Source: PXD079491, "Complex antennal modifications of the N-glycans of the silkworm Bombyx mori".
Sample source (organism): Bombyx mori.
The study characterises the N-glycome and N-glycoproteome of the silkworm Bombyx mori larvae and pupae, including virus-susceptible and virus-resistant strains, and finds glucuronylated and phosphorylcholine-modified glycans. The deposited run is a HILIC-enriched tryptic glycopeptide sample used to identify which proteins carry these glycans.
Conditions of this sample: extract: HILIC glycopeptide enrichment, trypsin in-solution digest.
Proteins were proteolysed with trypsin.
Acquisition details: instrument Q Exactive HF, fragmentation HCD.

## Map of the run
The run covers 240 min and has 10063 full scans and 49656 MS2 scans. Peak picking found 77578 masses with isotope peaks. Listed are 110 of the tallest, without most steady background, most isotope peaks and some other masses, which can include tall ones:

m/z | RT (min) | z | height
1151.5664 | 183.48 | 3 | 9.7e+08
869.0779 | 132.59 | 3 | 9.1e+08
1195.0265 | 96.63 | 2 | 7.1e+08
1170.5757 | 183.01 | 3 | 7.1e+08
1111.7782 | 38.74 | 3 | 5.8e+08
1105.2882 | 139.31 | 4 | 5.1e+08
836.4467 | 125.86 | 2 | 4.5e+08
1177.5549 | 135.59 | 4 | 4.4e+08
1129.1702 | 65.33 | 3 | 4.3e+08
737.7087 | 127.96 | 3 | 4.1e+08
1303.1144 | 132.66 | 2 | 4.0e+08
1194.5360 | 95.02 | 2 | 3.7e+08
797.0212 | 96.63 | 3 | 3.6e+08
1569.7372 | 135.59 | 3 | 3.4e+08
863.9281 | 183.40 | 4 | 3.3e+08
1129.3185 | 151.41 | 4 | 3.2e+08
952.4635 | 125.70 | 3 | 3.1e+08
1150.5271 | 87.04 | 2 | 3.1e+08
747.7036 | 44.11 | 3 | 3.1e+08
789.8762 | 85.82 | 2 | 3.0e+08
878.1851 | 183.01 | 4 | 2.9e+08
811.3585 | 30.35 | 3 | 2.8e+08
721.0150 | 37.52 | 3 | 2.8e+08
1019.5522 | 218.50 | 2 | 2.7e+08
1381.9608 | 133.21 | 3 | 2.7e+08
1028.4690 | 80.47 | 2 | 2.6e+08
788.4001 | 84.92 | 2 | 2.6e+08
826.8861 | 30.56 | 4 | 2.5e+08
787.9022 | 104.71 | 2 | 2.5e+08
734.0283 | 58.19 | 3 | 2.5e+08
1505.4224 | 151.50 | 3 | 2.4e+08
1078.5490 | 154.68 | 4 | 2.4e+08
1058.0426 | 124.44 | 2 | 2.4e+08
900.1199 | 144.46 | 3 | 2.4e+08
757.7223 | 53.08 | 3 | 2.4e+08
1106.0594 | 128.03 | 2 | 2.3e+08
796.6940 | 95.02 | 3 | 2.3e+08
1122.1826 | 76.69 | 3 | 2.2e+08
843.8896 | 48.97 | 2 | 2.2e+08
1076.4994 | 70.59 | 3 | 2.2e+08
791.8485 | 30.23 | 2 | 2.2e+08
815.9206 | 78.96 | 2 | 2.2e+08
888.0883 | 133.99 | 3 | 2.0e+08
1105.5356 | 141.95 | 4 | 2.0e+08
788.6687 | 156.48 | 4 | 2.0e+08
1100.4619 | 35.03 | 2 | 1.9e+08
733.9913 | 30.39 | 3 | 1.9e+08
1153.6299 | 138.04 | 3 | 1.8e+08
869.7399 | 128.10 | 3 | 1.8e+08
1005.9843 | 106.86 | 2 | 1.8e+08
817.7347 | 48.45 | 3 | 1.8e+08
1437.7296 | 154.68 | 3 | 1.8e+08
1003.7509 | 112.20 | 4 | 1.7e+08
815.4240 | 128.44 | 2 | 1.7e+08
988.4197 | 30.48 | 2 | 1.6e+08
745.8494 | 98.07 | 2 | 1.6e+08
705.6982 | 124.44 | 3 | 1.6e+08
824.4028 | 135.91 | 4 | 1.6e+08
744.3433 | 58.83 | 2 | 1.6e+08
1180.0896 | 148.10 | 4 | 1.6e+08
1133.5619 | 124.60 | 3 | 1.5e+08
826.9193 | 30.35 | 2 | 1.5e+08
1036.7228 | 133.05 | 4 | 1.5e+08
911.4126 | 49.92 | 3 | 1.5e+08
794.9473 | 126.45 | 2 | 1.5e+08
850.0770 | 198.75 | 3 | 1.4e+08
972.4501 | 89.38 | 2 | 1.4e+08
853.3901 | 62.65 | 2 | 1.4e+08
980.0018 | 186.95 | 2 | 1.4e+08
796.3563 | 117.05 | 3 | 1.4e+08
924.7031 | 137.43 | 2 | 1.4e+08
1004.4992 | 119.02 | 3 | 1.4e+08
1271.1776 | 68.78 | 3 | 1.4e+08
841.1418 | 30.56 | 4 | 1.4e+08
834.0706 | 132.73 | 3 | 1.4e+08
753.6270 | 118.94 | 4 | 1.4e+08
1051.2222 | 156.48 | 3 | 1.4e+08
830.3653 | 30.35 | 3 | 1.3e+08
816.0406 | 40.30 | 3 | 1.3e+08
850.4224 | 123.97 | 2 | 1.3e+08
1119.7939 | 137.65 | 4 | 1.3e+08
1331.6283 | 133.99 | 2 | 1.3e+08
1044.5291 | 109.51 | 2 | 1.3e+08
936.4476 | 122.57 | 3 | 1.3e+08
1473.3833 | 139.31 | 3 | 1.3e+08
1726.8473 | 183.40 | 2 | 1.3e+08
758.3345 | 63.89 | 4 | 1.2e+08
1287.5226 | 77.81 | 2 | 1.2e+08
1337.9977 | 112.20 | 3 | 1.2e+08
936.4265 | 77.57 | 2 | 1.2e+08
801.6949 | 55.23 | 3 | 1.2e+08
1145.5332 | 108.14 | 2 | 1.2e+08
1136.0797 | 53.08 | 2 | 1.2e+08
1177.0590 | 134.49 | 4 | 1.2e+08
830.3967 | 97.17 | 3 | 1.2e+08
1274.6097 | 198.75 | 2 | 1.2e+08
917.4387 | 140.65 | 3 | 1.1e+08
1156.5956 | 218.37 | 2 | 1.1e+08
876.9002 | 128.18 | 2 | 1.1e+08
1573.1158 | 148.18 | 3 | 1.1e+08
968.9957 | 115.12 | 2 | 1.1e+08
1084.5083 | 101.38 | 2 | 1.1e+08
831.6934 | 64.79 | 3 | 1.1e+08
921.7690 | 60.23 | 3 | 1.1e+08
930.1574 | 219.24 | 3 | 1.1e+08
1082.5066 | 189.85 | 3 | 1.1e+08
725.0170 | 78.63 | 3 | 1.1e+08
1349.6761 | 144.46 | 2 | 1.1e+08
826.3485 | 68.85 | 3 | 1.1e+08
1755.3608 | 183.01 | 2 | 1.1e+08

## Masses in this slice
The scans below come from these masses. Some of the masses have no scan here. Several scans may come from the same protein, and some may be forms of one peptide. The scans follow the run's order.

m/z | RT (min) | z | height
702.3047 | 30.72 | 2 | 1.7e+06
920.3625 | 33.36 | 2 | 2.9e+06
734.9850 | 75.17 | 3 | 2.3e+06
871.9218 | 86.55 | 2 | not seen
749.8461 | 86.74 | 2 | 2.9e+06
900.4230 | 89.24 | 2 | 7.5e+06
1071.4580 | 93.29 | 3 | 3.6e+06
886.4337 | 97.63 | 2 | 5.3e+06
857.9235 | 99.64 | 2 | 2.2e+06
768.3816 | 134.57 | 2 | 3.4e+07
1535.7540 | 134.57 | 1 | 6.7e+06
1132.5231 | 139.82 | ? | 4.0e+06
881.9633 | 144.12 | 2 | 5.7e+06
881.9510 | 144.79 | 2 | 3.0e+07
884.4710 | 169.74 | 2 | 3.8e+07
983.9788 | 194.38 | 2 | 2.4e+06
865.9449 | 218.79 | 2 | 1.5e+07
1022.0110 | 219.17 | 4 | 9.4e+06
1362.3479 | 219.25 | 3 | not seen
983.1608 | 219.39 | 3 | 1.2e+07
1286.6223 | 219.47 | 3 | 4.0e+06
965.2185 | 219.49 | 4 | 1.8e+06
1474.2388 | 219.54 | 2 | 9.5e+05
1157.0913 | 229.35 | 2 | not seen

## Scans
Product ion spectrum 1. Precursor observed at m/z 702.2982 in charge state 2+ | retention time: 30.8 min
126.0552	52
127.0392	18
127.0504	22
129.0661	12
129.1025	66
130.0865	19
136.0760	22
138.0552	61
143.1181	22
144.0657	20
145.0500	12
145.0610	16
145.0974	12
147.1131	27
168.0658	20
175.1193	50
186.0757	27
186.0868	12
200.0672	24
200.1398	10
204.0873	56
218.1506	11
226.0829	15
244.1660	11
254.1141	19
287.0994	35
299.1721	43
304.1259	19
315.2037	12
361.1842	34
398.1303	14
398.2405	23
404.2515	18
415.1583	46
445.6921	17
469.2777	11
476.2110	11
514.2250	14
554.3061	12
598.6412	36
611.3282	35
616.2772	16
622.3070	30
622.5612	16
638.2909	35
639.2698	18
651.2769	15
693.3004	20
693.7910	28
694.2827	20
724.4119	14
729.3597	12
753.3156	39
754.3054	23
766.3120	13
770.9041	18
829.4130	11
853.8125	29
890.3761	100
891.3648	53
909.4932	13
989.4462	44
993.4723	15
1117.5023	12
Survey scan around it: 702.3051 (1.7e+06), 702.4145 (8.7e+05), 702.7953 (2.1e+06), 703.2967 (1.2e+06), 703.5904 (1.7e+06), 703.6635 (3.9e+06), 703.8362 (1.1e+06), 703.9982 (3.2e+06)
Labelled peaks: 175.1193 = y1 +R | 361.1842 = y3 +GE | 638.2909 = y5 +YN | 753.3156 = y6 +D | 890.3761 = y7 +H | 445.6921 = y7++ | 989.4462 = y8 +V | 1117.5023 = y9 +Q | 616.2772 = y10++ +N | 287.0994 = b2 +[Carbamidomethyl]-DN | 415.1583 = b3 +Q | 514.2250 = b4 +V | 766.3120 = b6 +HD | 398.1303 = b3-NH3 | 145.0610 = a1 | 693.3004 = precursor-H2O++ | 693.7910 = precursor-NH3++ | 136.0760 = immonium Y
Peptide: [Carbamidomethyl]-DNQVHDYNGER
ID confidence: likely, 80%
Also possible: D[Carbamidomethyl]NQVHDYNGER (long shot, 5%)
These differ only in where the modification sits.
From: Protein disulfide-isomerase (PDI, Q9GPH2)

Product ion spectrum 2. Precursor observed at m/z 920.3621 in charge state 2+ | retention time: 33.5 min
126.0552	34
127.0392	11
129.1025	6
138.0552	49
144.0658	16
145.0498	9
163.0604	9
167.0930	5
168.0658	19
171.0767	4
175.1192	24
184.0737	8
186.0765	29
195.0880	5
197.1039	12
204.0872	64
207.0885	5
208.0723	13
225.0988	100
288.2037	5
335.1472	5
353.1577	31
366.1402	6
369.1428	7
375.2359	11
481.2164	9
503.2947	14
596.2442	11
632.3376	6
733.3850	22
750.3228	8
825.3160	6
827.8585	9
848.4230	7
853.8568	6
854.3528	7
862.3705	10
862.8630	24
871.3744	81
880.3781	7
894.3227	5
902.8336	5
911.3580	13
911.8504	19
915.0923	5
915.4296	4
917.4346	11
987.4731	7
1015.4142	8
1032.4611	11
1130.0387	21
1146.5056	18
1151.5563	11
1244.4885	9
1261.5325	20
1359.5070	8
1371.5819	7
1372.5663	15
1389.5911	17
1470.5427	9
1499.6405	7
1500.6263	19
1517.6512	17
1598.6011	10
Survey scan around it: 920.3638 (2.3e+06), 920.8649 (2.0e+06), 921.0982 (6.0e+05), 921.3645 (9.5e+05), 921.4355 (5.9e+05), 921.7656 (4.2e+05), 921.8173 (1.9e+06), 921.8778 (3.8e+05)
Labelled peaks: 175.1192 = y1 +R | 288.2037 = y2 +I | 375.2359 = y3 +S | 503.2947 = y4 +Q | 632.3376 = y5 +E | 733.3850 = y6 +T | 1015.4142 = y8 +S[Phospho]D | 1244.4885 = y10 +ND | 1359.5070 = y11 +D | 225.0988 = b2 +SH | 353.1577 = b3 +Q | 481.2164 = b4 +Q | 596.2442 = b5 +D | 825.3160 = b7 +ND | 917.4346 = y8-H3PO4 | 1032.4611 = y9-H3PO4 | 1146.5056 = y10-H3PO4 | 1261.5325 = y11-H3PO4 | 1389.5911 = y12-H3PO4 | 1470.5427 = y12-NH3 | 1517.6512 = y13-H3PO4 | 1598.6011 = y13-NH3 | 827.8585 = y14-H3PO4++ | 207.0885 = b2-H2O | 335.1472 = b3-H2O | 197.1039 = a2 | 871.3744 = precursor-H3PO4++ | 911.3580 = precursor-H2O++ | 911.8504 = precursor-NH3++
Peptide: SHQQDNDS[Phospho]DTEQSIR
ID confidence: near certain, 99%
From: RING finger protein nhl-1 (A0A8R2QVL2)

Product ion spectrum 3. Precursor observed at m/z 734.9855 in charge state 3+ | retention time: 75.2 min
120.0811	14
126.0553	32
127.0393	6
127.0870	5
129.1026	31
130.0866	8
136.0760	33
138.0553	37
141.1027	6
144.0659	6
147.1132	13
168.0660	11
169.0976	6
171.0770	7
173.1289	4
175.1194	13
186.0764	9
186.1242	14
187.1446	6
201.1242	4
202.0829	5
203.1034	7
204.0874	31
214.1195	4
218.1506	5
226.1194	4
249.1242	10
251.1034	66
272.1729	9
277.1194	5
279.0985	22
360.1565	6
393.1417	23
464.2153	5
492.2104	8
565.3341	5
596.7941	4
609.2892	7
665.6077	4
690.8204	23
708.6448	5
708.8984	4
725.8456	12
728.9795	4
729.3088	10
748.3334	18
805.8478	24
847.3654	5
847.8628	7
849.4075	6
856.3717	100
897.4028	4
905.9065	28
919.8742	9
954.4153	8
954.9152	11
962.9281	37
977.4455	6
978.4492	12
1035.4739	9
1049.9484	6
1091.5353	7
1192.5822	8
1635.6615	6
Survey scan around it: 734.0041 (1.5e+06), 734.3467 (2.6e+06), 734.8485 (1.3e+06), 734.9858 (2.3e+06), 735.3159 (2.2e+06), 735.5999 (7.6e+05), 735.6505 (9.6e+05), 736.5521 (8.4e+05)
Labelled peaks: 175.1194 = y1 +R | 272.1729 = y2 +P | 565.3341 = y4 +HR | 609.2892 = y10++ | 690.8204 = y11++ +Y | 748.3334 = y12++ +D | 805.8478 = y13++ +D | 856.3717 = y14++ +T | 905.9065 = y15++ +V | 962.9281 = y16++ +N | 279.0985 = b2 +DY | 393.1417 = b3 +N | 492.2104 = b4 +V | 847.3654 = y14-H2O++ | 847.8628 = y14-NH3++ | 954.4153 = y16-NH3++ | 251.1034 = a2 | 464.2153 = a4 | 728.9795 = precursor-H2O+++ | 729.3088 = precursor-NH3+++ | 173.1289 = internal-VT-CO | 186.1242 = internal-NV-CO | 201.1242 = internal-VT | 214.1195 = internal-NV | 136.0760 = immonium Y | 954.9152 = y16-NH3++ isotope
Peptide: DYNVTDDYSGYESEHRPR
ID confidence: near certain, 99%
From: RING finger protein nhl-1 (A0A8R2QVL2)

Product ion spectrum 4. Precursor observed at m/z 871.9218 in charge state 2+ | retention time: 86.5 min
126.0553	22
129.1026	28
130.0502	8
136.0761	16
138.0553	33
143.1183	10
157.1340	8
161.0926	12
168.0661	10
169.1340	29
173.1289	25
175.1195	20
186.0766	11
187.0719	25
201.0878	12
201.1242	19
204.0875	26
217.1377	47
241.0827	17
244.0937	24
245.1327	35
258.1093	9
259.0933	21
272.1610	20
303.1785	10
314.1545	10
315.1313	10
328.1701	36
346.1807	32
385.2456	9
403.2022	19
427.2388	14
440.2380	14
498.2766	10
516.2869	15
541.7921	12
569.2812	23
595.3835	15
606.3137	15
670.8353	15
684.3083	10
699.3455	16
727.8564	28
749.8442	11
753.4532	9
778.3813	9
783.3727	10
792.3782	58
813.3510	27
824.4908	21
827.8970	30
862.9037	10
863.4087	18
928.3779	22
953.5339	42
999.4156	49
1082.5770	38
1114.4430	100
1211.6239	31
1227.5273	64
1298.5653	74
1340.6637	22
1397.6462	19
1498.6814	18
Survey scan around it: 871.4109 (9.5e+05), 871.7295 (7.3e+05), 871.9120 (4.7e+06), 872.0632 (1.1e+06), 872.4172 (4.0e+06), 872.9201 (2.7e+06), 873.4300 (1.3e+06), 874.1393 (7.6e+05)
Labelled peaks: 175.1195 = y1 +R | 303.1785 = y2 +Q | 440.2380 = y3 +H | 569.2812 = y4 +E | 684.3083 = y5 +D | 813.3510 = y6 +E | 928.3779 = y7 +D | 999.4156 = y8 +A | 1114.4430 = y9 +D | 1227.5273 = y10 +I | 1298.5653 = y11 +A | 1397.6462 = y12 +V | 1498.6814 = y13 +T | 749.8442 = y13++ | 245.1327 = b2 +IM | 346.1807 = b3 +T | 516.2869 = b5 +VA | 328.1701 = b3-H2O | 427.2388 = b4-H2O | 498.2766 = b5-H2O | 217.1377 = a2 | 862.9037 = precursor-H2O++ | 173.1289 = internal-TV-CO | 187.0719 = internal-DA | 201.1242 = internal-TV | 272.1610 = internal-TVA | 385.2456 = internal-TVAI | 403.2022 = internal-MTVA | 863.4087 = precursor-H2O++ isotope
Peptide: IMTVAIDADEDEHQR
ID confidence: near certain, 99%
From: Protein disulfide-isomerase (PDI, Q9GPH2)

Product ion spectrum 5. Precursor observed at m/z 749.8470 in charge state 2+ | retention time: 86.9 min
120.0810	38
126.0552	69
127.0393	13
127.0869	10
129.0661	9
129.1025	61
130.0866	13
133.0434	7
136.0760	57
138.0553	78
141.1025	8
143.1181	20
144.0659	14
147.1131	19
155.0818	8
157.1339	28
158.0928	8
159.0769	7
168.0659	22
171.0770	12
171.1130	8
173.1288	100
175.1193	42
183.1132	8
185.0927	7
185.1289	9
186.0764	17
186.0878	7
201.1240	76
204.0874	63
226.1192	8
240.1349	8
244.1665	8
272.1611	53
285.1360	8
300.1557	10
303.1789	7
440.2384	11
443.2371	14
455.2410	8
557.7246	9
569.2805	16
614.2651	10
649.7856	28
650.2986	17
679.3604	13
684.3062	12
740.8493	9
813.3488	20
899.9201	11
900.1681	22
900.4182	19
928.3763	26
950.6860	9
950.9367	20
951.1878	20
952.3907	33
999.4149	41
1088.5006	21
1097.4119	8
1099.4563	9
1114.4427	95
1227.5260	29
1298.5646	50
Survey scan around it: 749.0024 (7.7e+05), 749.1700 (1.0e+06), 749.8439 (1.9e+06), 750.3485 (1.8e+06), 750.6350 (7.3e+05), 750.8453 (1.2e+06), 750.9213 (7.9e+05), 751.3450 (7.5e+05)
Against scan 4, the neutral mass is about 244.15 Da lighter. Recurring here: scan 4's y4, y5, y6, y7, y8, y9, y10 and y11.
Labelled peaks: 175.1193 = y1 +R | 303.1789 = y2 +Q | 440.2384 = y3 +H | 569.2805 = y4 +E | 684.3062 = y5 +D | 813.3488 = y6 +E | 928.3763 = y7 +D | 999.4149 = y8 +A | 1114.4427 = y9 +D | 557.7246 = y9++ | 1227.5260 = y10 +I | 614.2651 = y10++ | 1298.5646 = y11 +A | 649.7856 = y11++ | 201.1240 = b2 +TV | 272.1611 = b3 +A | 158.0928 = y1-NH3 | 1097.4119 = y9-NH3 | 183.1132 = b2-H2O | 173.1288 = a2 | 244.1665 = a3 | 143.1181 = internal-VA-CO | 157.1339 = internal-AI-CO | 171.1130 = internal-VA | 185.1289 = internal-AI | 300.1557 = internal-AID
Peptide: TVAIDADEDEHQR
ID confidence: near certain, 99%
From: Protein disulfide-isomerase (PDI, Q9GPH2)

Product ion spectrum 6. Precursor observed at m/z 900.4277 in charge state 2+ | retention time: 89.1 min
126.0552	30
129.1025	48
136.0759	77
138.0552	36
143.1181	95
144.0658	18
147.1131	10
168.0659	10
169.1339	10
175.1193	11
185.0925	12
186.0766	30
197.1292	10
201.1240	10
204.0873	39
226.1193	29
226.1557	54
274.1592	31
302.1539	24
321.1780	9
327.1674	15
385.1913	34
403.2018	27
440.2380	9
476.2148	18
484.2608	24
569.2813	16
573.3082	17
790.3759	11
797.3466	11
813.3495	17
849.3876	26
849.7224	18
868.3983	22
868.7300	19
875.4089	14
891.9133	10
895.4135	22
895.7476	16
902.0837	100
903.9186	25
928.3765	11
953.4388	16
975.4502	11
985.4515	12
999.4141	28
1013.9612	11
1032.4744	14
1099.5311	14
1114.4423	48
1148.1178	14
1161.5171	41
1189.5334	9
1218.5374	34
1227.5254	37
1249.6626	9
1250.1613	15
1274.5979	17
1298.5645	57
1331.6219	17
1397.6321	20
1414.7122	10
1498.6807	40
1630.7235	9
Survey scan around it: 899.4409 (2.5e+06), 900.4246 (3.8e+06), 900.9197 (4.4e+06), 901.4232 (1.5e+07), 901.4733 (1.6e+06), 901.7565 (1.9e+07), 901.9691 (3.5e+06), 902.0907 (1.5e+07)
Labelled peaks: 175.1193 = y1 +R | 440.2380 = y3 +HQ | 569.2813 = y4 +E | 813.3495 = y6 +ED | 928.3765 = y7 +D | 999.4141 = y8 +A | 1114.4423 = y9 +D | 1227.5254 = y10 +I | 1298.5645 = y11 +A | 1397.6321 = y12 +V | 1498.6807 = y13 +T | 302.1539 = b2 +[Carbamidomethyl]-IM | 403.2018 = b3 +T | 573.3082 = b5 +VA | 385.1913 = b3-H2O | 484.2608 = b4-H2O | 143.1181 = a1 | 274.1592 = a2
Peptide: [Carbamidomethyl]-IMTVAIDADEDEHQR
ID confidence: long shot, 35%
Also possible: IM[Carbamidomethyl]TVAIDADEDEHQR (long shot, 30%)
These differ only in where the modification sits.
From: Protein disulfide-isomerase (PDI, Q9GPH2), if the peptide is right

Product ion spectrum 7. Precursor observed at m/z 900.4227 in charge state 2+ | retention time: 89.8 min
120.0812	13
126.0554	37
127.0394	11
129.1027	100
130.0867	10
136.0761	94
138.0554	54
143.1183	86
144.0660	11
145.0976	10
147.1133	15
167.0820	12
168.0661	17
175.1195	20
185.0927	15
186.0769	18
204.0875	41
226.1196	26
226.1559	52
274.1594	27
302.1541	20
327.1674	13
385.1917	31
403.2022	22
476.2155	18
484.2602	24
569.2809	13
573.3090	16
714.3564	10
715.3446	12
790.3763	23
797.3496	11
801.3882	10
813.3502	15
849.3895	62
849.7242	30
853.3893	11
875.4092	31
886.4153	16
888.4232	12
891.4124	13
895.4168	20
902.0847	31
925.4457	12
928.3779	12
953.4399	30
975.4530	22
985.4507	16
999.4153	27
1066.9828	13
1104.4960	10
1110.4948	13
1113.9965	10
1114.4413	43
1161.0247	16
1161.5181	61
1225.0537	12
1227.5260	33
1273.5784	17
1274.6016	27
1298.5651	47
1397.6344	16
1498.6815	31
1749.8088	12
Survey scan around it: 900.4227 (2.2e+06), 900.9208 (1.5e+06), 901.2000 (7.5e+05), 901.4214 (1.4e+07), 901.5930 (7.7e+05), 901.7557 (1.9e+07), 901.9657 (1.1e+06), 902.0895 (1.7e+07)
Labelled peaks: 175.1195 = y1 +R | 569.2809 = y4 +EHQ | 813.3502 = y6 +ED | 928.3779 = y7 +D | 999.4153 = y8 +A | 1114.4413 = y9 +D | 1227.5260 = y10 +I | 1298.5651 = y11 +A | 1397.6344 = y12 +V | 1498.6815 = y13 +T | 302.1541 = b2 +[Carbamidomethyl]-IM | 403.2022 = b3 +T | 573.3090 = b5 +VA | 385.1917 = b3-H2O | 484.2602 = b4-H2O | 143.1183 = a1 | 274.1594 = a2 | 891.4124 = precursor-H2O++
Peptide: [Carbamidomethyl]-IMTVAIDADEDEHQR
ID confidence: toss-up, 50%
Also possible: IM[Carbamidomethyl]TVAIDADEDEHQR (long shot, 20%)
These differ only in where the modification sits.
From: Protein disulfide-isomerase (PDI, Q9GPH2), if the peptide is right

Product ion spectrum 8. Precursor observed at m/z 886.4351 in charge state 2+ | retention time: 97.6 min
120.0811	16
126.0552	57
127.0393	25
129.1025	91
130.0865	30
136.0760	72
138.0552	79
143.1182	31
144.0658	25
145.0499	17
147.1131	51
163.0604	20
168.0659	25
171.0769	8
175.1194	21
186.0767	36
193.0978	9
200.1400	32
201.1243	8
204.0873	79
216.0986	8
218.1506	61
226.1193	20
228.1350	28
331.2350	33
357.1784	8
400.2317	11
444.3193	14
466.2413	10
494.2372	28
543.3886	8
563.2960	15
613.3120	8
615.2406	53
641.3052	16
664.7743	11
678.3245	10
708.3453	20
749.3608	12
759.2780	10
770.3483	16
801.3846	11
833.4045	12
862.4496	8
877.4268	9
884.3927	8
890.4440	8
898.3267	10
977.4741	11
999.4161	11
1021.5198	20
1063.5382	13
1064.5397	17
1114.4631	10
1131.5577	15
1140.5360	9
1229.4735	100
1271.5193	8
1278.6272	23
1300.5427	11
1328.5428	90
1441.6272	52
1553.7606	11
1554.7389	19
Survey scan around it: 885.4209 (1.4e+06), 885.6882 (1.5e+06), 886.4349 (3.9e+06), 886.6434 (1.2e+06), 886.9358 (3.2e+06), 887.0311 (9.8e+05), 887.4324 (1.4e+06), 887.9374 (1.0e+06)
Labelled peaks: 147.1131 = y1 +K | 218.1506 = y2 +A | 331.2350 = y3 +I | 444.3193 = y4 +I | 543.3886 = y5 +V | 1131.5577 = y10 | 1278.6272 = y11 +F | 708.3453 = y12++ +H | 801.3846 = y14++ +GE | 228.1350 = b2 +[Carbamidomethyl]-LG | 357.1784 = b3 +E | 494.2372 = b4 +H | 641.3052 = b5 +F | 770.3483 = b6 +E | 884.3927 = b7 +N | 999.4161 = b8 +D | 1229.4735 = b10 +DD | 615.2406 = b10++ | 1328.5428 = b11 +V | 664.7743 = b11++ | 1441.6272 = b12 +I | 129.1025 = y1-H2O | 130.0865 = y1-NH3 | 201.1243 = y2-NH3 | 143.1182 = a1 | 200.1400 = a2 | 466.2413 = a4 | 613.3120 = a5 | 1300.5427 = a11 | 877.4268 = precursor-H2O++ | 120.0811 = immonium F
Peptide: [Carbamidomethyl]-LGEHFENDDDVIIAK
ID confidence: likely, 70%
From: Protein disulfide-isomerase (PDI, Q9GPH2), if the peptide is right

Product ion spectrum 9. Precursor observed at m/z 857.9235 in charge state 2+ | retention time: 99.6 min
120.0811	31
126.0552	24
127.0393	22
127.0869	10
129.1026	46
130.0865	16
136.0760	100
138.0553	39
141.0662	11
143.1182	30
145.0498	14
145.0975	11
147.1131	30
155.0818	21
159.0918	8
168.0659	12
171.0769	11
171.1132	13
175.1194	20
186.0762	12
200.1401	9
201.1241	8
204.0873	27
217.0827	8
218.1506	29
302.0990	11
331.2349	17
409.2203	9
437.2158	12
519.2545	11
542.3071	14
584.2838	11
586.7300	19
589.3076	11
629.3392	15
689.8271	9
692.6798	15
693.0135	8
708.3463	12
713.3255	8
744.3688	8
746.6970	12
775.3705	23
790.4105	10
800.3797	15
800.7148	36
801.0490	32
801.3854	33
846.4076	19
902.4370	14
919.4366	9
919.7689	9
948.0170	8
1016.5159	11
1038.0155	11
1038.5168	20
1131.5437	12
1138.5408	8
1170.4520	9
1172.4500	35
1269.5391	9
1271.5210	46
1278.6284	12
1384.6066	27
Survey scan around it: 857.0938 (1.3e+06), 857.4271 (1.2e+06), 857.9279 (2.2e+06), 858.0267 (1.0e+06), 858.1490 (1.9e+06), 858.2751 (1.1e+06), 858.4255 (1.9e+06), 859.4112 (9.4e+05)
Labelled peaks: 147.1131 = y1 +K | 218.1506 = y2 +A | 331.2349 = y3 +I | 1278.6284 = y11 | 708.3463 = y12++ +H | 801.3854 = y14++ +GE | 171.1132 = b2 +LG | 437.2158 = b4 +EH | 584.2838 = b5 +F | 713.3255 = b6 +E | 1172.4500 = b10 | 586.7300 = b10++ | 1271.5210 = b11 +V | 1384.6066 = b12 +I | 129.1026 = y1-H2O | 130.0865 = y1-NH3 | 200.1401 = y2-H2O | 201.1241 = y2-NH3 | 143.1182 = a2 | 409.2203 = a4 | 120.0811 = immonium F
Peptide: LGEHFENDDDVIIAK
ID confidence: near certain, 99%
From: Protein disulfide-isomerase (PDI, Q9GPH2)

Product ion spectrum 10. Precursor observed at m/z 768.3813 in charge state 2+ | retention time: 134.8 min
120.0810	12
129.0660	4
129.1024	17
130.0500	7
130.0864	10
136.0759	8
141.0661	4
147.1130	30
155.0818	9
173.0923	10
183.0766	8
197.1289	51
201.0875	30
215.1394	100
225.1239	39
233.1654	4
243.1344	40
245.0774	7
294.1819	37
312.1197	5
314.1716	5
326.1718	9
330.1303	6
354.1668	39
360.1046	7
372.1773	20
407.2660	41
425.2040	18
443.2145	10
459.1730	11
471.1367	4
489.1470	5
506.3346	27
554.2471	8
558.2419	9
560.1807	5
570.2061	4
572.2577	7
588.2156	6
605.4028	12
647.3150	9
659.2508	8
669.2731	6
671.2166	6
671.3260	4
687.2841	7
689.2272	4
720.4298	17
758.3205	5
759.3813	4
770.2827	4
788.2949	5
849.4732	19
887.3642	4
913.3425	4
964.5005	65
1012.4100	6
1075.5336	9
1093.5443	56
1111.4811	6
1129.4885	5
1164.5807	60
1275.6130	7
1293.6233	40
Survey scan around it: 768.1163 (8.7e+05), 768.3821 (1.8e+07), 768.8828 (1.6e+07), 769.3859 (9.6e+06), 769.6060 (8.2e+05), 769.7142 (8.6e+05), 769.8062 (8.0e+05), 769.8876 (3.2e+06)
Labelled peaks: 147.1130 = y1 +K | 294.1819 = y2 +F | 407.2660 = y3 +L | 506.3346 = y4 +V | 605.4028 = y5 +V | 720.4298 = y6 +D | 849.4732 = y7 +E | 964.5005 = y8 +D | 1093.5443 = y9 +E | 1164.5807 = y10 +A | 1293.6233 = y11 +E | 647.3150 = y11++ | 243.1344 = b2 +EL | 372.1773 = b3 +E | 443.2145 = b4 +A | 572.2577 = b5 +E | 687.2841 = b6 +D | 1129.4885 = b10 | 129.1024 = y1-H2O | 130.0864 = y1-NH3 | 1075.5336 = y9-H2O | 1275.6130 = y11-H2O | 225.1239 = b2-H2O | 354.1668 = b3-H2O | 425.2040 = b4-H2O | 554.2471 = b5-H2O | 669.2731 = b6-H2O | 913.3425 = b8-H2O | 1012.4100 = b9-H2O | 1111.4811 = b10-H2O | 215.1394 = a2 | 173.0923 = internal-EA-CO | 183.0766 = internal-EA-H2O | 201.0875 = internal-EA | 245.0774 = internal-ED | 312.1197 = internal-EAE-H2O | 314.1716 = internal-LEA | 330.1303 = internal-EAE | 360.1046 = internal-DED | 459.1730 = internal-DEDV | 489.1470 = internal-EDED | 120.0810 = immonium F
Peptide: ELEAEDEDVVLFK
ID confidence: near certain, 99%
From: Protein disulfide-isomerase (PDI, Q9GPH2)

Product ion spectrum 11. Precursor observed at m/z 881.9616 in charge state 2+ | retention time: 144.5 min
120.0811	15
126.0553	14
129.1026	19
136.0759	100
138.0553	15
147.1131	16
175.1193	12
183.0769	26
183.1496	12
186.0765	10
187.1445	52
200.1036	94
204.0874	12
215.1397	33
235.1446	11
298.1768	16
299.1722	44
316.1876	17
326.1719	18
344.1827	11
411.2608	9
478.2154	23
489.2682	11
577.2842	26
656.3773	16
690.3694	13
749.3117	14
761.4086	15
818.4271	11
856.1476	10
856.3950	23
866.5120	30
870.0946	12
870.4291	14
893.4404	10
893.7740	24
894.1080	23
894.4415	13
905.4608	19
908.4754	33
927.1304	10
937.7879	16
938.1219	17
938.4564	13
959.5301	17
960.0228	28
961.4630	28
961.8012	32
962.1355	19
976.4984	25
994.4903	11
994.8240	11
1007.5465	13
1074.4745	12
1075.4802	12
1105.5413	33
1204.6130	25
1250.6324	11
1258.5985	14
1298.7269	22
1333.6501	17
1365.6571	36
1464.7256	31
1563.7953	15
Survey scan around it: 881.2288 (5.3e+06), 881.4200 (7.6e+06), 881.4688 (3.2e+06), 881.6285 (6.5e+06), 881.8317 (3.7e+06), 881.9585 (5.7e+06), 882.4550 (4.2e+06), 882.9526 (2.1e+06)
Labelled peaks: 147.1131 = y1 +K | 478.2154 = y4 +SDE | 577.2842 = y5 +V | 690.3694 = y6 +I | 761.4086 = y7 +A | 908.4754 = y8 +F | 1007.5465 = y9 +V | 1250.6324 = y11 +DQ | 1365.6571 = y12 +D | 1464.7256 = y13 +V | 1563.7953 = y14 +V | 200.1036 = b2 +AQ | 299.1722 = b3 +V | 129.1026 = y1-H2O | 183.0769 = b2-NH3 | 120.0811 = immonium F
Peptide: AQVVDDQVFAIVSDEK
ID confidence: near certain, 99%
From: Protein disulfide-isomerase (PDI, Q9GPH2)

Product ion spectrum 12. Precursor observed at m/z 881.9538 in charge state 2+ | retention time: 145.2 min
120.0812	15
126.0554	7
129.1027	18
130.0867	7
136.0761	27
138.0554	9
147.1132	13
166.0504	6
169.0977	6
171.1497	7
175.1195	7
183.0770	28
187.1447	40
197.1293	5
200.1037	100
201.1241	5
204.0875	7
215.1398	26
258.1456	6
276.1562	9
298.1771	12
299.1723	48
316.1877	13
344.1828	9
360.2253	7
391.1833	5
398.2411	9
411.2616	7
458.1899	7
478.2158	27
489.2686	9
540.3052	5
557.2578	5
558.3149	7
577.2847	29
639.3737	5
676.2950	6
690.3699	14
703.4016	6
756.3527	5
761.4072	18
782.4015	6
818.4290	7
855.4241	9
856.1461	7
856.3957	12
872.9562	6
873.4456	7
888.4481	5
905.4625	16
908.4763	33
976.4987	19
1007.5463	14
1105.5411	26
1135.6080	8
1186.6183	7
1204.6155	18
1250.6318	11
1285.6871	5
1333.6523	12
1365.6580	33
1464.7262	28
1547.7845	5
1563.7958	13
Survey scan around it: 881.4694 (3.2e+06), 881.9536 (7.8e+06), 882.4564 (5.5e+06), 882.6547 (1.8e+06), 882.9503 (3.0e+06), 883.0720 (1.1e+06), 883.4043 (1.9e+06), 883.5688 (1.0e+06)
The same precursor as scan 11. The peaks in common include scan 11's y6, y7, y8, y9, y11, y12, y13 and y14.
Labelled peaks: 147.1132 = y1 +K | 276.1562 = y2 +E | 391.1833 = y3 +D | 478.2158 = y4 +S | 577.2847 = y5 +V | 690.3699 = y6 +I | 761.4072 = y7 +A | 908.4763 = y8 +F | 1007.5463 = y9 +V | 1135.6080 = y10 +Q | 1250.6318 = y11 +D | 1365.6580 = y12 +D | 1464.7262 = y13 +V | 1563.7958 = y14 +V | 782.4015 = y14++ | 200.1037 = b2 +AQ | 299.1723 = b3 +V | 398.2411 = b4 +V | 756.3527 = b7 +DDQ | 855.4241 = b8 +V | 1186.6183 = b11 +FAI | 1285.6871 = b12 +V | 129.1027 = y1-H2O | 130.0867 = y1-NH3 | 258.1456 = y2-H2O | 183.0770 = b2-NH3 | 458.1899 = internal-VDDQ | 120.0812 = immonium F
Peptide: AQVVDDQVFAIVSDEK
ID confidence: near certain, 99%
From: Protein disulfide-isomerase (PDI, Q9GPH2)

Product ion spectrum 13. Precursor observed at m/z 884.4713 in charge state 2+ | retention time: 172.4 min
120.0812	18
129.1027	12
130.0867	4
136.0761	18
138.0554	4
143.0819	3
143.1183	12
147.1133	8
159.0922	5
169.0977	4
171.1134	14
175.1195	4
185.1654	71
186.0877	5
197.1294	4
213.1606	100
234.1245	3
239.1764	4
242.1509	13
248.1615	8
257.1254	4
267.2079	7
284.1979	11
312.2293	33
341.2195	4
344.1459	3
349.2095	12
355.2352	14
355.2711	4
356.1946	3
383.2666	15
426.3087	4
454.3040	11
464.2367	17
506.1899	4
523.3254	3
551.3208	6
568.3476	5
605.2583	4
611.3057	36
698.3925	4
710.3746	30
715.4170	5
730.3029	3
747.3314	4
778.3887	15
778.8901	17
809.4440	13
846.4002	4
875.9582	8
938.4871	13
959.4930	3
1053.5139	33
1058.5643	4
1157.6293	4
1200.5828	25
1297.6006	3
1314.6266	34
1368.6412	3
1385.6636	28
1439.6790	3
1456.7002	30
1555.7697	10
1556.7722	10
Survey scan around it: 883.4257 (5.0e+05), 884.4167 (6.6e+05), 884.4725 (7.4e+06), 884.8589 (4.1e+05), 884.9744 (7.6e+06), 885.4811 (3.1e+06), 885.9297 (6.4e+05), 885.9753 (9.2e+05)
Labelled peaks: 147.1133 = y1 +K | 248.1615 = y2 +T | 349.2095 = y3 +T | 464.2367 = y4 +D | 611.3057 = y5 +F | 710.3746 = y6 +V | 809.4440 = y7 +V | 938.4871 = y8 +E | 1053.5139 = y9 +D | 1200.5828 = y10 +F | 1314.6266 = y11 +N | 1385.6636 = y12 +A | 1456.7002 = y13 +A | 1555.7697 = y14 +V | 778.3887 = y14++ | 213.1606 = b2 +VL | 312.2293 = b3 +V | 383.2666 = b4 +A | 454.3040 = b5 +A | 568.3476 = b6 +N | 715.4170 = b7 +F | 959.4930 = b9 +DE | 1058.5643 = b10 +V | 1157.6293 = b11 +V | 129.1027 = y1-H2O | 130.0867 = y1-NH3 | 1297.6006 = y11-NH3 | 1368.6412 = y12-NH3 | 1439.6790 = y13-NH3 | 551.3208 = b6-NH3 | 698.3925 = b7-NH3 | 185.1654 = a2 | 355.2711 = a4 | 426.3087 = a5 | 875.9582 = precursor-NH3++ | 143.0819 = internal-AA | 143.1183 = internal-VA-CO | 171.1134 = internal-VA | 186.0877 = internal-AN | 242.1509 = internal-VAA | 257.1254 = internal-AAN | 284.1979 = internal-LVA | 344.1459 = internal-DEV | 355.2352 = internal-LVAA | 356.1946 = internal-VAAN | 506.1899 = internal-NFDE | 120.0812 = immonium F | 778.8901 = y14++ isotope | 1556.7722 = y14 isotope
Peptide: VLVAANFDEVVFDTTK
ID confidence: near certain, 99%
From: Protein disulfide-isomerase (PDI, Q9GPH2)

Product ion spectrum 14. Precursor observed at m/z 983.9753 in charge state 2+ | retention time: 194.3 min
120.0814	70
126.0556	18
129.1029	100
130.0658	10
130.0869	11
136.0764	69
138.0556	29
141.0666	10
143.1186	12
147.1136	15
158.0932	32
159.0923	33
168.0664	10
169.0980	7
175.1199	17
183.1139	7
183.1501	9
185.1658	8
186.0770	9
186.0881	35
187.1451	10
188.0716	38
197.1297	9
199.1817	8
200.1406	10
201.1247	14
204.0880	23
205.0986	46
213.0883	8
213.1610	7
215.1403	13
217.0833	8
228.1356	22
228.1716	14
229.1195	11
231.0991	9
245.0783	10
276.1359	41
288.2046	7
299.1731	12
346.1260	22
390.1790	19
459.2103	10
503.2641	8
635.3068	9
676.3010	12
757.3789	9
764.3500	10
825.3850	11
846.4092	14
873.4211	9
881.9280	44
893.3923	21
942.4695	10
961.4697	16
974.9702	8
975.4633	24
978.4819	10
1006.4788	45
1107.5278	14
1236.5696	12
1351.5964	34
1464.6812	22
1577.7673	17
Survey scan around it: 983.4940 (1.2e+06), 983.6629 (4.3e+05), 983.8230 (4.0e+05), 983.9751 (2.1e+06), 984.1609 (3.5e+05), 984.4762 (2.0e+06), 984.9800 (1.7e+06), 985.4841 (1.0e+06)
Labelled peaks: 205.0986 = y1 +W | 276.1359 = y2 +A | 390.1790 = y3 +N | 503.2641 = y4 +L | 961.4697 = y8 | 228.1716 = b2 +VK | 635.3068 = b5 +YED | 764.3500 = b6 +E | 893.3923 = b7 +E | 1006.4788 = b8 +I | 1107.5278 = b9 +T | 1236.5696 = b10 +E | 1351.5964 = b11 +D | 676.3010 = b11++ | 1464.6812 = b12 +L | 1577.7673 = b13 +L | 846.4092 = b14++ +N | 881.9280 = b15++ +A | 873.4211 = b15-NH3++ | 978.4819 = a8 | 974.9702 = precursor-H2O++ | 975.4633 = precursor-NH3++ | 158.0932 = internal-NA-CO | 186.0881 = internal-NA | 187.1451 = internal-IT-CO | 197.1297 = internal-IT-H2O | 200.1406 = internal-LN-CO | 201.1247 = internal-DL-CO | 213.0883 = internal-TE-H2O | 215.1403 = internal-IT | 217.0833 = internal-ED-CO | 228.1356 = internal-LN | 229.1195 = internal-DL | 231.0991 = internal-TE | 245.0783 = internal-ED | 299.1731 = internal-LNA | 346.1260 = internal-TED | 459.2103 = internal-ITED | 136.0764 = immonium Y | 159.0923 = immonium W
Peptide: VKYEDEEITEDLLNAW
ID confidence: near certain, 99%
From: Protein disulfide-isomerase (PDI, Q9GPH2)

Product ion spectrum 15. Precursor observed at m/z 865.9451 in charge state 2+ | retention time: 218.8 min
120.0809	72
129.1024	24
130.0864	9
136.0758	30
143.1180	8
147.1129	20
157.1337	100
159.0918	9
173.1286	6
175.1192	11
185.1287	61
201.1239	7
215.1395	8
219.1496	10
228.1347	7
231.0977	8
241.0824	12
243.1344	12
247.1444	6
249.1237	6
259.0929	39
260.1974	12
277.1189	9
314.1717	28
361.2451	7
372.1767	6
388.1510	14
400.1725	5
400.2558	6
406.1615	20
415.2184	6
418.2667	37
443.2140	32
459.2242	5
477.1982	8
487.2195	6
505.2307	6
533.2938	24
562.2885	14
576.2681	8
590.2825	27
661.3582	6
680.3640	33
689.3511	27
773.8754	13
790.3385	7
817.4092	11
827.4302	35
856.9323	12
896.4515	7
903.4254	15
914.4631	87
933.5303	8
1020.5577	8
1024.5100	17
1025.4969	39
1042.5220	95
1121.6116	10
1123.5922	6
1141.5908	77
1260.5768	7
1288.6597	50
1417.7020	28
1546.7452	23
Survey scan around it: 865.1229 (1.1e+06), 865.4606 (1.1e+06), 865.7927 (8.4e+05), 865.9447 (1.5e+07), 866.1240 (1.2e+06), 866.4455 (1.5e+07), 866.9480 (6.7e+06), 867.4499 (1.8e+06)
Labelled peaks: 147.1129 = y1 +K | 260.1974 = y2 +L | 361.2451 = y3 +T | 418.2667 = y4 +G | 533.2938 = y5 +D | 680.3640 = y6 +F | 827.4302 = y7 +F | 914.4631 = y8 +S | 1042.5220 = y9 +Q | 1141.5908 = y10 +V | 1288.6597 = y11 +F | 1417.7020 = y12 +E | 1546.7452 = y13 +E | 773.8754 = y13++ | 185.1287 = b2 +AI | 314.1717 = b3 +E | 443.2140 = b4 +E | 590.2825 = b5 +F | 689.3511 = b6 +V | 817.4092 = b7 +Q | 129.1024 = y1-H2O | 130.0864 = y1-NH3 | 400.2558 = y4-H2O | 896.4515 = y8-H2O | 1024.5100 = y9-H2O | 1025.4969 = y9-NH3 | 562.2885 = y10-H2O++ | 157.1337 = a2 | 415.2184 = a4 | 661.3582 = a6 | 856.9323 = precursor-H2O++ | 215.1395 = internal-TL | 219.1496 = internal-FV-CO | 228.1347 = internal-VQ | 231.0977 = internal-EE-CO | 241.0824 = internal-EE-H2O | 243.1344 = internal-IE | 247.1444 = internal-FV | 249.1237 = internal-EF-CO | 259.0929 = internal-EE | 277.1189 = internal-EF | 372.1767 = internal-IEE | 388.1510 = internal-EEF-H2O | 406.1615 = internal-EEF | 505.2307 = internal-EEFV | 120.0809 = immonium F
Peptide: AIEEFVQSFFDGTLK
ID confidence: near certain, 99%
From: Protein disulfide-isomerase (PDI, Q9GPH2)

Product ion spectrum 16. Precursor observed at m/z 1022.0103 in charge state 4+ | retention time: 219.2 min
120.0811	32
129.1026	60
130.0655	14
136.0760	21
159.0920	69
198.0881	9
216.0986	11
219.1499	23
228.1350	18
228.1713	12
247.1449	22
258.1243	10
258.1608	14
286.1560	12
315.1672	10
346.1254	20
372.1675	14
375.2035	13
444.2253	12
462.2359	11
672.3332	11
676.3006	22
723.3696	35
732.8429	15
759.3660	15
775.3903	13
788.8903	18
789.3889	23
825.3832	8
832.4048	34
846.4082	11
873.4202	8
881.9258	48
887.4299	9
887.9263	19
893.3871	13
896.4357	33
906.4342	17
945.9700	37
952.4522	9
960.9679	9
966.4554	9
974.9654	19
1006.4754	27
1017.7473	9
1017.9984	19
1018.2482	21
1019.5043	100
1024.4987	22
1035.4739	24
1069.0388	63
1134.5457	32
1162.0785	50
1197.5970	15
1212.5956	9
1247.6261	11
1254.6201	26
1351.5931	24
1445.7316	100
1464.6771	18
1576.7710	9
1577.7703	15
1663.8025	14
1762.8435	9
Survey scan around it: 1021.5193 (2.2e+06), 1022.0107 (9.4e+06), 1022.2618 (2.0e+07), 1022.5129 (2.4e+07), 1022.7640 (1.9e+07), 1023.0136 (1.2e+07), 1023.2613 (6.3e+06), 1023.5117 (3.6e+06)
Relative to scan 14, the neutral mass is about 2118.08 Da heavier. Recurring here: that scan's b7, b8, b11, b11++, b12, b13, b14++ and b15++.
Labelled peaks: 672.3332 = y6 | 759.3660 = y7 +S | 906.4342 = y8 +F | 1035.4739 = y9 +E | 1134.5457 = y10 +V | 1247.6261 = y11 +I | 1445.7316 = y13 +PT | 723.3696 = y13++ | 1576.7710 = y14 +M | 788.8903 = y14++ | 1663.8025 = y15 +S | 832.4048 = y15++ | 896.4357 = y16++ +Q | 945.9700 = y17++ +V | 1019.5043 = y18++ +F | 1069.0388 = y19++ +V | 1162.0785 = y20++ +W | 1197.5970 = y21++ +A | 1254.6201 = y22++ +N | 228.1713 = b2 +VK | 893.3871 = b7 | 1006.4754 = b8 +I | 1351.5931 = b11 +TED | 676.3006 = b11++ | 1464.6771 = b12 +L | 732.8429 = b12++ | 1577.7703 = b13 +L | 789.3889 = b13++ | 846.4082 = b14++ +N | 1762.8435 = b15 +A | 881.9258 = b15++ | 974.9654 = b16++ +W | 1024.4987 = b17++ +V | 129.1026 = y1-H2O | 887.4299 = y16-H2O++ | 887.9263 = y16-NH3++ | 873.4202 = b15-NH3++ | 966.4554 = b16-NH3++ | 1017.7473 = precursor-NH3++++ | 198.0881 = internal-QS-H2O | 216.0986 = internal-QS | 219.1499 = internal-VF-CO | 228.1350 = internal-LN | 247.1449 = internal-VF | 258.1243 = internal-AW | 258.1608 = internal-WV-CO | 286.1560 = internal-WV | 315.1672 = internal-VQS | 346.1254 = internal-TED | 372.1675 = internal-NAW | 375.2035 = internal-FVQ | 462.2359 = internal-FVQS | 120.0811 = immonium F | 136.0760 = immonium Y | 159.0920 = immonium W | 1017.9984 = precursor-NH3++++ isotope | 1018.2482 = precursor-NH3++++ 2nd isotope
Peptide: VKYEDEEITEDLLNAWVFVQSMPTIVEFSHETASK
ID confidence: near certain, 99%
From: Protein disulfide-isomerase (PDI, Q9GPH2)

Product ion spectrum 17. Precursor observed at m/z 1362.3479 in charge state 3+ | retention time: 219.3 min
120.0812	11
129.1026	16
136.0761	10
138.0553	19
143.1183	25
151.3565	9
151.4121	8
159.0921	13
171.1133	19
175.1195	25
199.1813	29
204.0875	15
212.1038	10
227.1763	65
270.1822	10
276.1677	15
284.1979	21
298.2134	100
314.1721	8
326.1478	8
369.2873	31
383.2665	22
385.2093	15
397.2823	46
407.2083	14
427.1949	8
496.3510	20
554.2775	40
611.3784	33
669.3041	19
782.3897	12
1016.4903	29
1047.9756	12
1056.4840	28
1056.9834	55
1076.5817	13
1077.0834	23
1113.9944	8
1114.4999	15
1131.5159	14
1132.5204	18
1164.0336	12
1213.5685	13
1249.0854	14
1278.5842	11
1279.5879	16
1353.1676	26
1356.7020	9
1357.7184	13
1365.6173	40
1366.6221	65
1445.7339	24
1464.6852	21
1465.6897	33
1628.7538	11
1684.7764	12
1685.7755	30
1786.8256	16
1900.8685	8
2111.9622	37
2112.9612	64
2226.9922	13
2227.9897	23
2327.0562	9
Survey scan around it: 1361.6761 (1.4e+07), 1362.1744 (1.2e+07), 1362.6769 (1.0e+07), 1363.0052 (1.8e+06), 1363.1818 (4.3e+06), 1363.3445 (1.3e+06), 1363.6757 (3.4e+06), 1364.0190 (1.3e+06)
Labelled peaks: 175.1195 = y1 +R | 227.1763 = b2 +II | 284.1979 = b3 +G | 1900.8685 = b17 | 2327.0562 = b21-NH3 | 199.1813 = a2 | 120.0812 = immonium F
Peptide: IIGTMINGIC[Carbamidomethyl]PLEDEDEENSLLNQALRC[Carbamidomethyl]PNPKFQR
ID confidence: toss-up, 60%
Likely co-fragmented peptide: ILAVVDPNNTGYVSFDSFLDFMTR, charge 2, m/z 1361.18; its peaks: 276.1677 = y2 | 298.2134 = b3 | 397.2823 = b4 | 407.2083 = y3 | 496.3510 = b5 | 554.2775 = y4 | 611.3784 = b6 | 669.3041 = y5 | 782.3897 = y6 | 1016.4903 = y8 | 1131.5159 = y9 | 1278.5842 = y10 | 1365.6173 = y11 | 1464.6852 = y12 | 1684.7764 = y14

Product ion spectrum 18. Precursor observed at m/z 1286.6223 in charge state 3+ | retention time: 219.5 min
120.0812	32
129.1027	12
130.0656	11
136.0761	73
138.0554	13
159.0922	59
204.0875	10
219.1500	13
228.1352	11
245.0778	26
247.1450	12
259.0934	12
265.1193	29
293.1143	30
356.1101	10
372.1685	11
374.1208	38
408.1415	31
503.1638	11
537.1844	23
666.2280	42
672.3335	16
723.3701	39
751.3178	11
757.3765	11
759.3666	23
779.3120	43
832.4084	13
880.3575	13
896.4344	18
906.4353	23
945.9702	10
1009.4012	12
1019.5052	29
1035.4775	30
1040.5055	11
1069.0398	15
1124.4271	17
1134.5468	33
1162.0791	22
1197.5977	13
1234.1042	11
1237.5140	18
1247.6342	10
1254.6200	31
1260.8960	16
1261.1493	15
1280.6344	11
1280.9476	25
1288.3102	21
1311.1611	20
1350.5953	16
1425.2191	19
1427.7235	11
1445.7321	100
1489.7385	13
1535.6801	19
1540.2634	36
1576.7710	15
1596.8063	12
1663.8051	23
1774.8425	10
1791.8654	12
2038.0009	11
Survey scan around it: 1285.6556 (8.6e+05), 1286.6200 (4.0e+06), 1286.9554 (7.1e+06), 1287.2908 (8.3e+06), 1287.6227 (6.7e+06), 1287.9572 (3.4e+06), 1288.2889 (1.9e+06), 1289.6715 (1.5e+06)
Relative to scan 16, the neutral mass is about 227.17 Da lighter. The peaks in common include scan 16's y15++, y16++, y17++, y18++, y19++, y20++, y21++ and y22++. Moved by the same mass: that scan's b7 to 666.2280 (b5 here), b8 to 779.3120 (b6 here), b11 to 1124.4271 (b9 here), b12 to 1237.5140 (b10 here), b13 to 1350.5953 (b11 here).
Labelled peaks: 672.3335 = y6 | 759.3666 = y7 +S | 906.4353 = y8 +F | 1035.4775 = y9 +E | 1134.5468 = y10 +V | 1247.6342 = y11 +I | 1445.7321 = y13 +PT | 723.3701 = y13++ | 1576.7710 = y14 +M | 1663.8051 = y15 +S | 832.4084 = y15++ | 1791.8654 = y16 +Q | 896.4344 = y16++ | 945.9702 = y17++ +V | 2038.0009 = y18 +F | 1019.5052 = y18++ | 1069.0398 = y19++ +V | 1162.0791 = y20++ +W | 1197.5977 = y21++ +A | 1254.6200 = y22++ +N | 1311.1611 = y23++ +L | 1425.2191 = y25++ +DL | 1489.7385 = y26++ +E | 1540.2634 = y27++ +T | 1596.8063 = y28++ +I | 293.1143 = b2 +YE | 408.1415 = b3 +D | 537.1844 = b4 +E | 666.2280 = b5 +E | 779.3120 = b6 +I | 880.3575 = b7 +T | 1009.4012 = b8 +E | 1124.4271 = b9 +D | 1237.5140 = b10 +L | 1350.5953 = b11 +L | 1535.6801 = b13 +NA | 129.1027 = y1-H2O | 1427.7235 = y13-H2O | 1774.8425 = y16-NH3 | 265.1193 = a2 | 751.3178 = a6 | 1280.9476 = precursor-NH3+++ | 219.1500 = internal-VF-CO | 228.1352 = internal-LN | 245.0778 = internal-ED | 247.1450 = internal-VF | 259.0934 = internal-EE | 356.1101 = internal-EDE-H2O | 372.1685 = internal-NAW | 374.1208 = internal-EDE | 503.1638 = internal-EDEE | 120.0812 = immonium F | 136.0761 = immonium Y | 159.0922 = immonium W
Peptide: YEDEEITEDLLNAWVFVQSMPTIVEFSHETASK
ID confidence: near certain, 99%
From: Protein disulfide-isomerase (PDI, Q9GPH2)

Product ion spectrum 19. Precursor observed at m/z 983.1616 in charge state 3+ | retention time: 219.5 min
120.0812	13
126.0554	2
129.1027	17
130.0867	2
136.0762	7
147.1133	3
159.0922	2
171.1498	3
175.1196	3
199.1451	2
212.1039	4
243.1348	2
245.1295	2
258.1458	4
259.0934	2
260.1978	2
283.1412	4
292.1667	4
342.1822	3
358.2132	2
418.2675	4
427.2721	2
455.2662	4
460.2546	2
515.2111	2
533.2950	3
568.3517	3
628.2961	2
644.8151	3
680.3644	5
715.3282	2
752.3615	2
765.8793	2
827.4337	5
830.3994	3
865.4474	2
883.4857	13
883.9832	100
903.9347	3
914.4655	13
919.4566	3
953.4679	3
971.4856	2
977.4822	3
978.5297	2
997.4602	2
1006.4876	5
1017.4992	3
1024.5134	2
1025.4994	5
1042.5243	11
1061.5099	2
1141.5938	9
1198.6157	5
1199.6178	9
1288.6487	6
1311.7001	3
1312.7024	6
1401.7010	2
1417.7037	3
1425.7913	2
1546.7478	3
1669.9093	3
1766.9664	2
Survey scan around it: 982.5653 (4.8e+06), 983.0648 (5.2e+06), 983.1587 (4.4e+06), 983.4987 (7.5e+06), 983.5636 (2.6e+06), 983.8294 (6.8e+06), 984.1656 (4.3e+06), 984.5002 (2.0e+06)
Against scan 15, this peptide measures about 1216.59 Da heavier. Shared peaks include that scan's y5, y6, y7, y8, y9, y10, y12 and y13. Moved by the same mass: that scan's b2 to 1401.7010 (b13 here).
Labelled peaks: 147.1133 = y1 +K | 260.1978 = y2 +L | 418.2675 = y4 +GT | 533.2950 = y5 +D | 680.3644 = y6 +F | 827.4337 = y7 +F | 914.4655 = y8 +S | 1042.5243 = y9 +Q | 1141.5938 = y10 +V | 1417.7037 = y12 +EF | 1546.7478 = y13 +E | 971.4856 = y17++ | 292.1667 = b2 +YK | 919.4566 = b8 | 1006.4876 = b9 +S | 644.8151 = b12++ +PNA | 1401.7010 = b13 +I | 765.8793 = b14++ +E | 830.3994 = b15++ +E | 903.9347 = b16++ +F | 953.4679 = b17++ +V | 1017.4992 = b18++ +Q | 129.1027 = y1-H2O | 130.0867 = y1-NH3 | 258.1458 = y5-H2O++ | 1024.5134 = y9-H2O | 1025.4994 = y9-NH3 | 977.4822 = precursor-NH3+++ | 283.1412 = internal-PNA | 515.2111 = internal-PSSNE | 628.2961 = internal-PSSNEL | 120.0812 = immonium F | 136.0762 = immonium Y
Peptide: YKPSSNELSPNAIEEFVQSFFDGTLK
ID confidence: near certain, 99%
From: Protein disulfide-isomerase (PDI, Q9GPH2)

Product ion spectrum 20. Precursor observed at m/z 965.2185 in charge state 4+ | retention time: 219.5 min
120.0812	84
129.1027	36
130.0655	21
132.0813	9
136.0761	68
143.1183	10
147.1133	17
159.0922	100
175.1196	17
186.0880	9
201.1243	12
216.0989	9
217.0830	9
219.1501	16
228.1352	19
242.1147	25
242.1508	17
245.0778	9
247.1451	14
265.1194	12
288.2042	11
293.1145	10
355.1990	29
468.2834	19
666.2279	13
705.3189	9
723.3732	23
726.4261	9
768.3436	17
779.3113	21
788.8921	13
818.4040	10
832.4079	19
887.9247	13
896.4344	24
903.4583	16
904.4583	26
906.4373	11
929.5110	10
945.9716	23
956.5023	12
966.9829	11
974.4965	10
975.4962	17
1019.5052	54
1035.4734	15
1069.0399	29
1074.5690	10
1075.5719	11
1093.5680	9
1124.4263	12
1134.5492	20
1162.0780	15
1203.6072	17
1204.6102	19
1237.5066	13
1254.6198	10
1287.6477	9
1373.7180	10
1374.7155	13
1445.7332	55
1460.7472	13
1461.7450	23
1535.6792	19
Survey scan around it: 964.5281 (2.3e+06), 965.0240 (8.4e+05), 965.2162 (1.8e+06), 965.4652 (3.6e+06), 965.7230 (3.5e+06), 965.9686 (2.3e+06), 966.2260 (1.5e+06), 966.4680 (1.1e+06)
Same neutral mass as scan 18, in a different charge state and at about the same time. Shared peaks include that scan's y13++, y15++, y16++, y17++, y18++, y19++, y20++ and y22++.
Labelled peaks: 147.1133 = y1 +K | 906.4373 = y8 | 1035.4734 = y9 +E | 1134.5492 = y10 +V | 1445.7332 = y13 +PTI | 723.3732 = y13++ | 788.8921 = y14++ +M | 832.4079 = y15++ +S | 896.4344 = y16++ +Q | 945.9716 = y17++ +V | 1019.5052 = y18++ +F | 1069.0399 = y19++ +V | 1162.0780 = y20++ +W | 1254.6198 = y22++ +NA | 293.1145 = b2 +YE | 666.2279 = b5 +DEE | 779.3113 = b6 +I | 1124.4263 = b9 +TED | 1237.5066 = b10 +L | 1535.6792 = b13 +LNA | 129.1027 = y1-H2O | 887.9247 = y16-NH3++ | 265.1194 = a2 | 186.0880 = internal-NA | 216.0989 = internal-QS | 217.0830 = internal-ED-CO | 219.1501 = internal-VF-CO | 228.1352 = internal-LN | 245.0778 = internal-ED | 247.1451 = internal-VF | 120.0812 = immonium F | 136.0761 = immonium Y | 159.0922 = immonium W
Peptide: YEDEEITEDLLNAWVFVQSMPTIVEFSHETASK
ID confidence: near certain, 99%
From: Protein disulfide-isomerase (PDI, Q9GPH2)

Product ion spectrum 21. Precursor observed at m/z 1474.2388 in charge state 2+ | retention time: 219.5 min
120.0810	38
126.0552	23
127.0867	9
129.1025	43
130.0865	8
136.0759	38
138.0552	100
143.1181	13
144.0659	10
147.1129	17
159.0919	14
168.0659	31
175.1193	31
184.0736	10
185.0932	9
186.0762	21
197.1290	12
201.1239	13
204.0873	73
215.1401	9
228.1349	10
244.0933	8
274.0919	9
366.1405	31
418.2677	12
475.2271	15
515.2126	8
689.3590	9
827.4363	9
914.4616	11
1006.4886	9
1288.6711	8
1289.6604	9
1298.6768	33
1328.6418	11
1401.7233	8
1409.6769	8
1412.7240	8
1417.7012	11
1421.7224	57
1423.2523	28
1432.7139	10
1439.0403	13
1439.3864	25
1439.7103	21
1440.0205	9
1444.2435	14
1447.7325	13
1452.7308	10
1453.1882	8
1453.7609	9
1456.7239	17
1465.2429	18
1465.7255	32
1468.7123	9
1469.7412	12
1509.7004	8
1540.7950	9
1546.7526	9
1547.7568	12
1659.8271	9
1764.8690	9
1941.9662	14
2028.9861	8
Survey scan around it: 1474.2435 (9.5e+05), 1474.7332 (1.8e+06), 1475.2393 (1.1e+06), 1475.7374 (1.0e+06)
The same neutral mass as scan 19, at another charge and at about the same time. Recurring here: scan 19's b9, b13, y1, y4, y7, y8, y12 and y13.
Labelled peaks: 147.1129 = y1 +K | 418.2677 = y4 +GTL | 827.4363 = y7 +FFD | 914.4616 = y8 +S | 1288.6711 = y11 +FVQ | 1417.7012 = y12 +E | 1546.7526 = y13 +E | 1659.8271 = y14 +I | 1941.9662 = y17 +PNA | 2028.9861 = y18 +S | 1328.6418 = y24++ | 1006.4886 = b9 | 1401.7233 = b13 | 129.1025 = y1-H2O | 130.0865 = y1-NH3 | 1465.2429 = precursor-H2O++ | 1465.7255 = precursor-NH3++ | 515.2126 = internal-PSSNE | 120.0810 = immonium F | 136.0759 = immonium Y | 1547.7568 = y13 isotope
Peptide: YKPSSNELSPNAIEEFVQSFFDGTLK
ID confidence: very likely, 90%
From: Protein disulfide-isomerase (PDI, Q9GPH2)

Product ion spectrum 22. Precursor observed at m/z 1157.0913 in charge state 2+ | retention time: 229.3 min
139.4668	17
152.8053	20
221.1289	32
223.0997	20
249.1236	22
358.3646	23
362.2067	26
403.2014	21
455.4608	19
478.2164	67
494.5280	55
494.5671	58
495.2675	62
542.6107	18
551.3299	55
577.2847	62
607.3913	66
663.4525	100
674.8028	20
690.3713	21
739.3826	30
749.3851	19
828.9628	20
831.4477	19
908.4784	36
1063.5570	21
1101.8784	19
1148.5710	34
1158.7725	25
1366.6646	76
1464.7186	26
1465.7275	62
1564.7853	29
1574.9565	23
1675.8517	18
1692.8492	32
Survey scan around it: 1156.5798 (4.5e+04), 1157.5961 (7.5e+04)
Against scan 11, the neutral mass is about 550.26 Da heavier. Shared peaks include that scan's y4, y5, y6 and y8.
Labelled peaks: 478.2164 = y4 | 577.2847 = y5 +V | 690.3713 = y6 +I | 908.4784 = y8 +FA | 1366.6646 = y12 | 1465.7275 = y13 +V | 1564.7853 = y14 +V | 1692.8492 = y15 +Q | 249.1236 = b2 +TF | 362.2067 = b3 +L | 749.3851 = b7 | 221.1289 = a2 | 1148.5710 = precursor-NH3++
Peptide: TFLSTAQVVDDQ[Deamidated]VFAIVSDEK
ID confidence: very likely, 90%
From: Protein disulfide-isomerase (PDI, Q9GPH2)

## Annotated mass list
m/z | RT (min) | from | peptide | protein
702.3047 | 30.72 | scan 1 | [Carbamidomethyl]-DNQVHDYNGER (site uncertain) | PDI
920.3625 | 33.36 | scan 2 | SHQQDNDS[Phospho]DTEQSIR | RING finger protein nhl-1 (A0A8R2QVL2)
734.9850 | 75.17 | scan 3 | DYNVTDDYSGYESEHRPR | RING finger protein nhl-1 (A0A8R2QVL2)
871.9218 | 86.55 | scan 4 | IMTVAIDADEDEHQR | PDI
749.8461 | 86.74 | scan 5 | TVAIDADEDEHQR | PDI
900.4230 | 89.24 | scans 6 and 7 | [Carbamidomethyl]-IMTVAIDADEDEHQR (only a guess) | PDI, if the peptide is right
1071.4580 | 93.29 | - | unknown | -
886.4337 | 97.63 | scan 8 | [Carbamidomethyl]-LGEHFENDDDVIIAK (uncertain) | PDI, if the peptide is right
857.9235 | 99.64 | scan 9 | LGEHFENDDDVIIAK | PDI
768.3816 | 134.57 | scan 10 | ELEAEDEDVVLFK | PDI
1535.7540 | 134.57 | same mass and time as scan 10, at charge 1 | ELEAEDEDVVLFK | PDI
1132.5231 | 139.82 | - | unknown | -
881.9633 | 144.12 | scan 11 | AQVVDDQVFAIVSDEK | PDI
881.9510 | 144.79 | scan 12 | AQVVDDQVFAIVSDEK | PDI
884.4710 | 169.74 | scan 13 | VLVAANFDEVVFDTTK | PDI
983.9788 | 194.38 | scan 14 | VKYEDEEITEDLLNAW | PDI
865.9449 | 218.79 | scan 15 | AIEEFVQSFFDGTLK | PDI
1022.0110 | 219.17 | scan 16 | VKYEDEEITEDLLNAWVFVQSMPTIVEFSHETASK | PDI
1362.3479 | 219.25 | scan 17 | IIGTMINGIC[Carbamidomethyl]PLEDEDEENSLLNQALRC[Carbamidomethyl]PNPKFQR (uncertain) | -
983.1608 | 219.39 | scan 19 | YKPSSNELSPNAIEEFVQSFFDGTLK | PDI
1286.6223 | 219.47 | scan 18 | YEDEEITEDLLNAWVFVQSMPTIVEFSHETASK | PDI
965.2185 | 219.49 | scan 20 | YEDEEITEDLLNAWVFVQSMPTIVEFSHETASK | PDI
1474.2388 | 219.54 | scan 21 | YKPSSNELSPNAIEEFVQSFFDGTLK | PDI
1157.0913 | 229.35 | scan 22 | TFLSTAQVVDDQ[Deamidated]VFAIVSDEK | PDI

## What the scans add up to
- Scans 1, 4, 5, 9, 10, 11, 12, 13, 14, 15, 16, 18, 19, 20, 21 and 22: 13 peptides of Protein disulfide-isomerase (PDI, Q9GPH2). These scans cover residues 168-188, 192-204, 211-245, 284-298, 325-350, 369-384, 408-422 and 447-457 of its 494 residues. Scans 6, 7 and 8 may belong here too.
- Scans 2 and 3: 2 peptides of RING finger protein nhl-1 (A0A8R2QVL2). These scans cover residues 356-373 and 382-396 of its 1226 residues.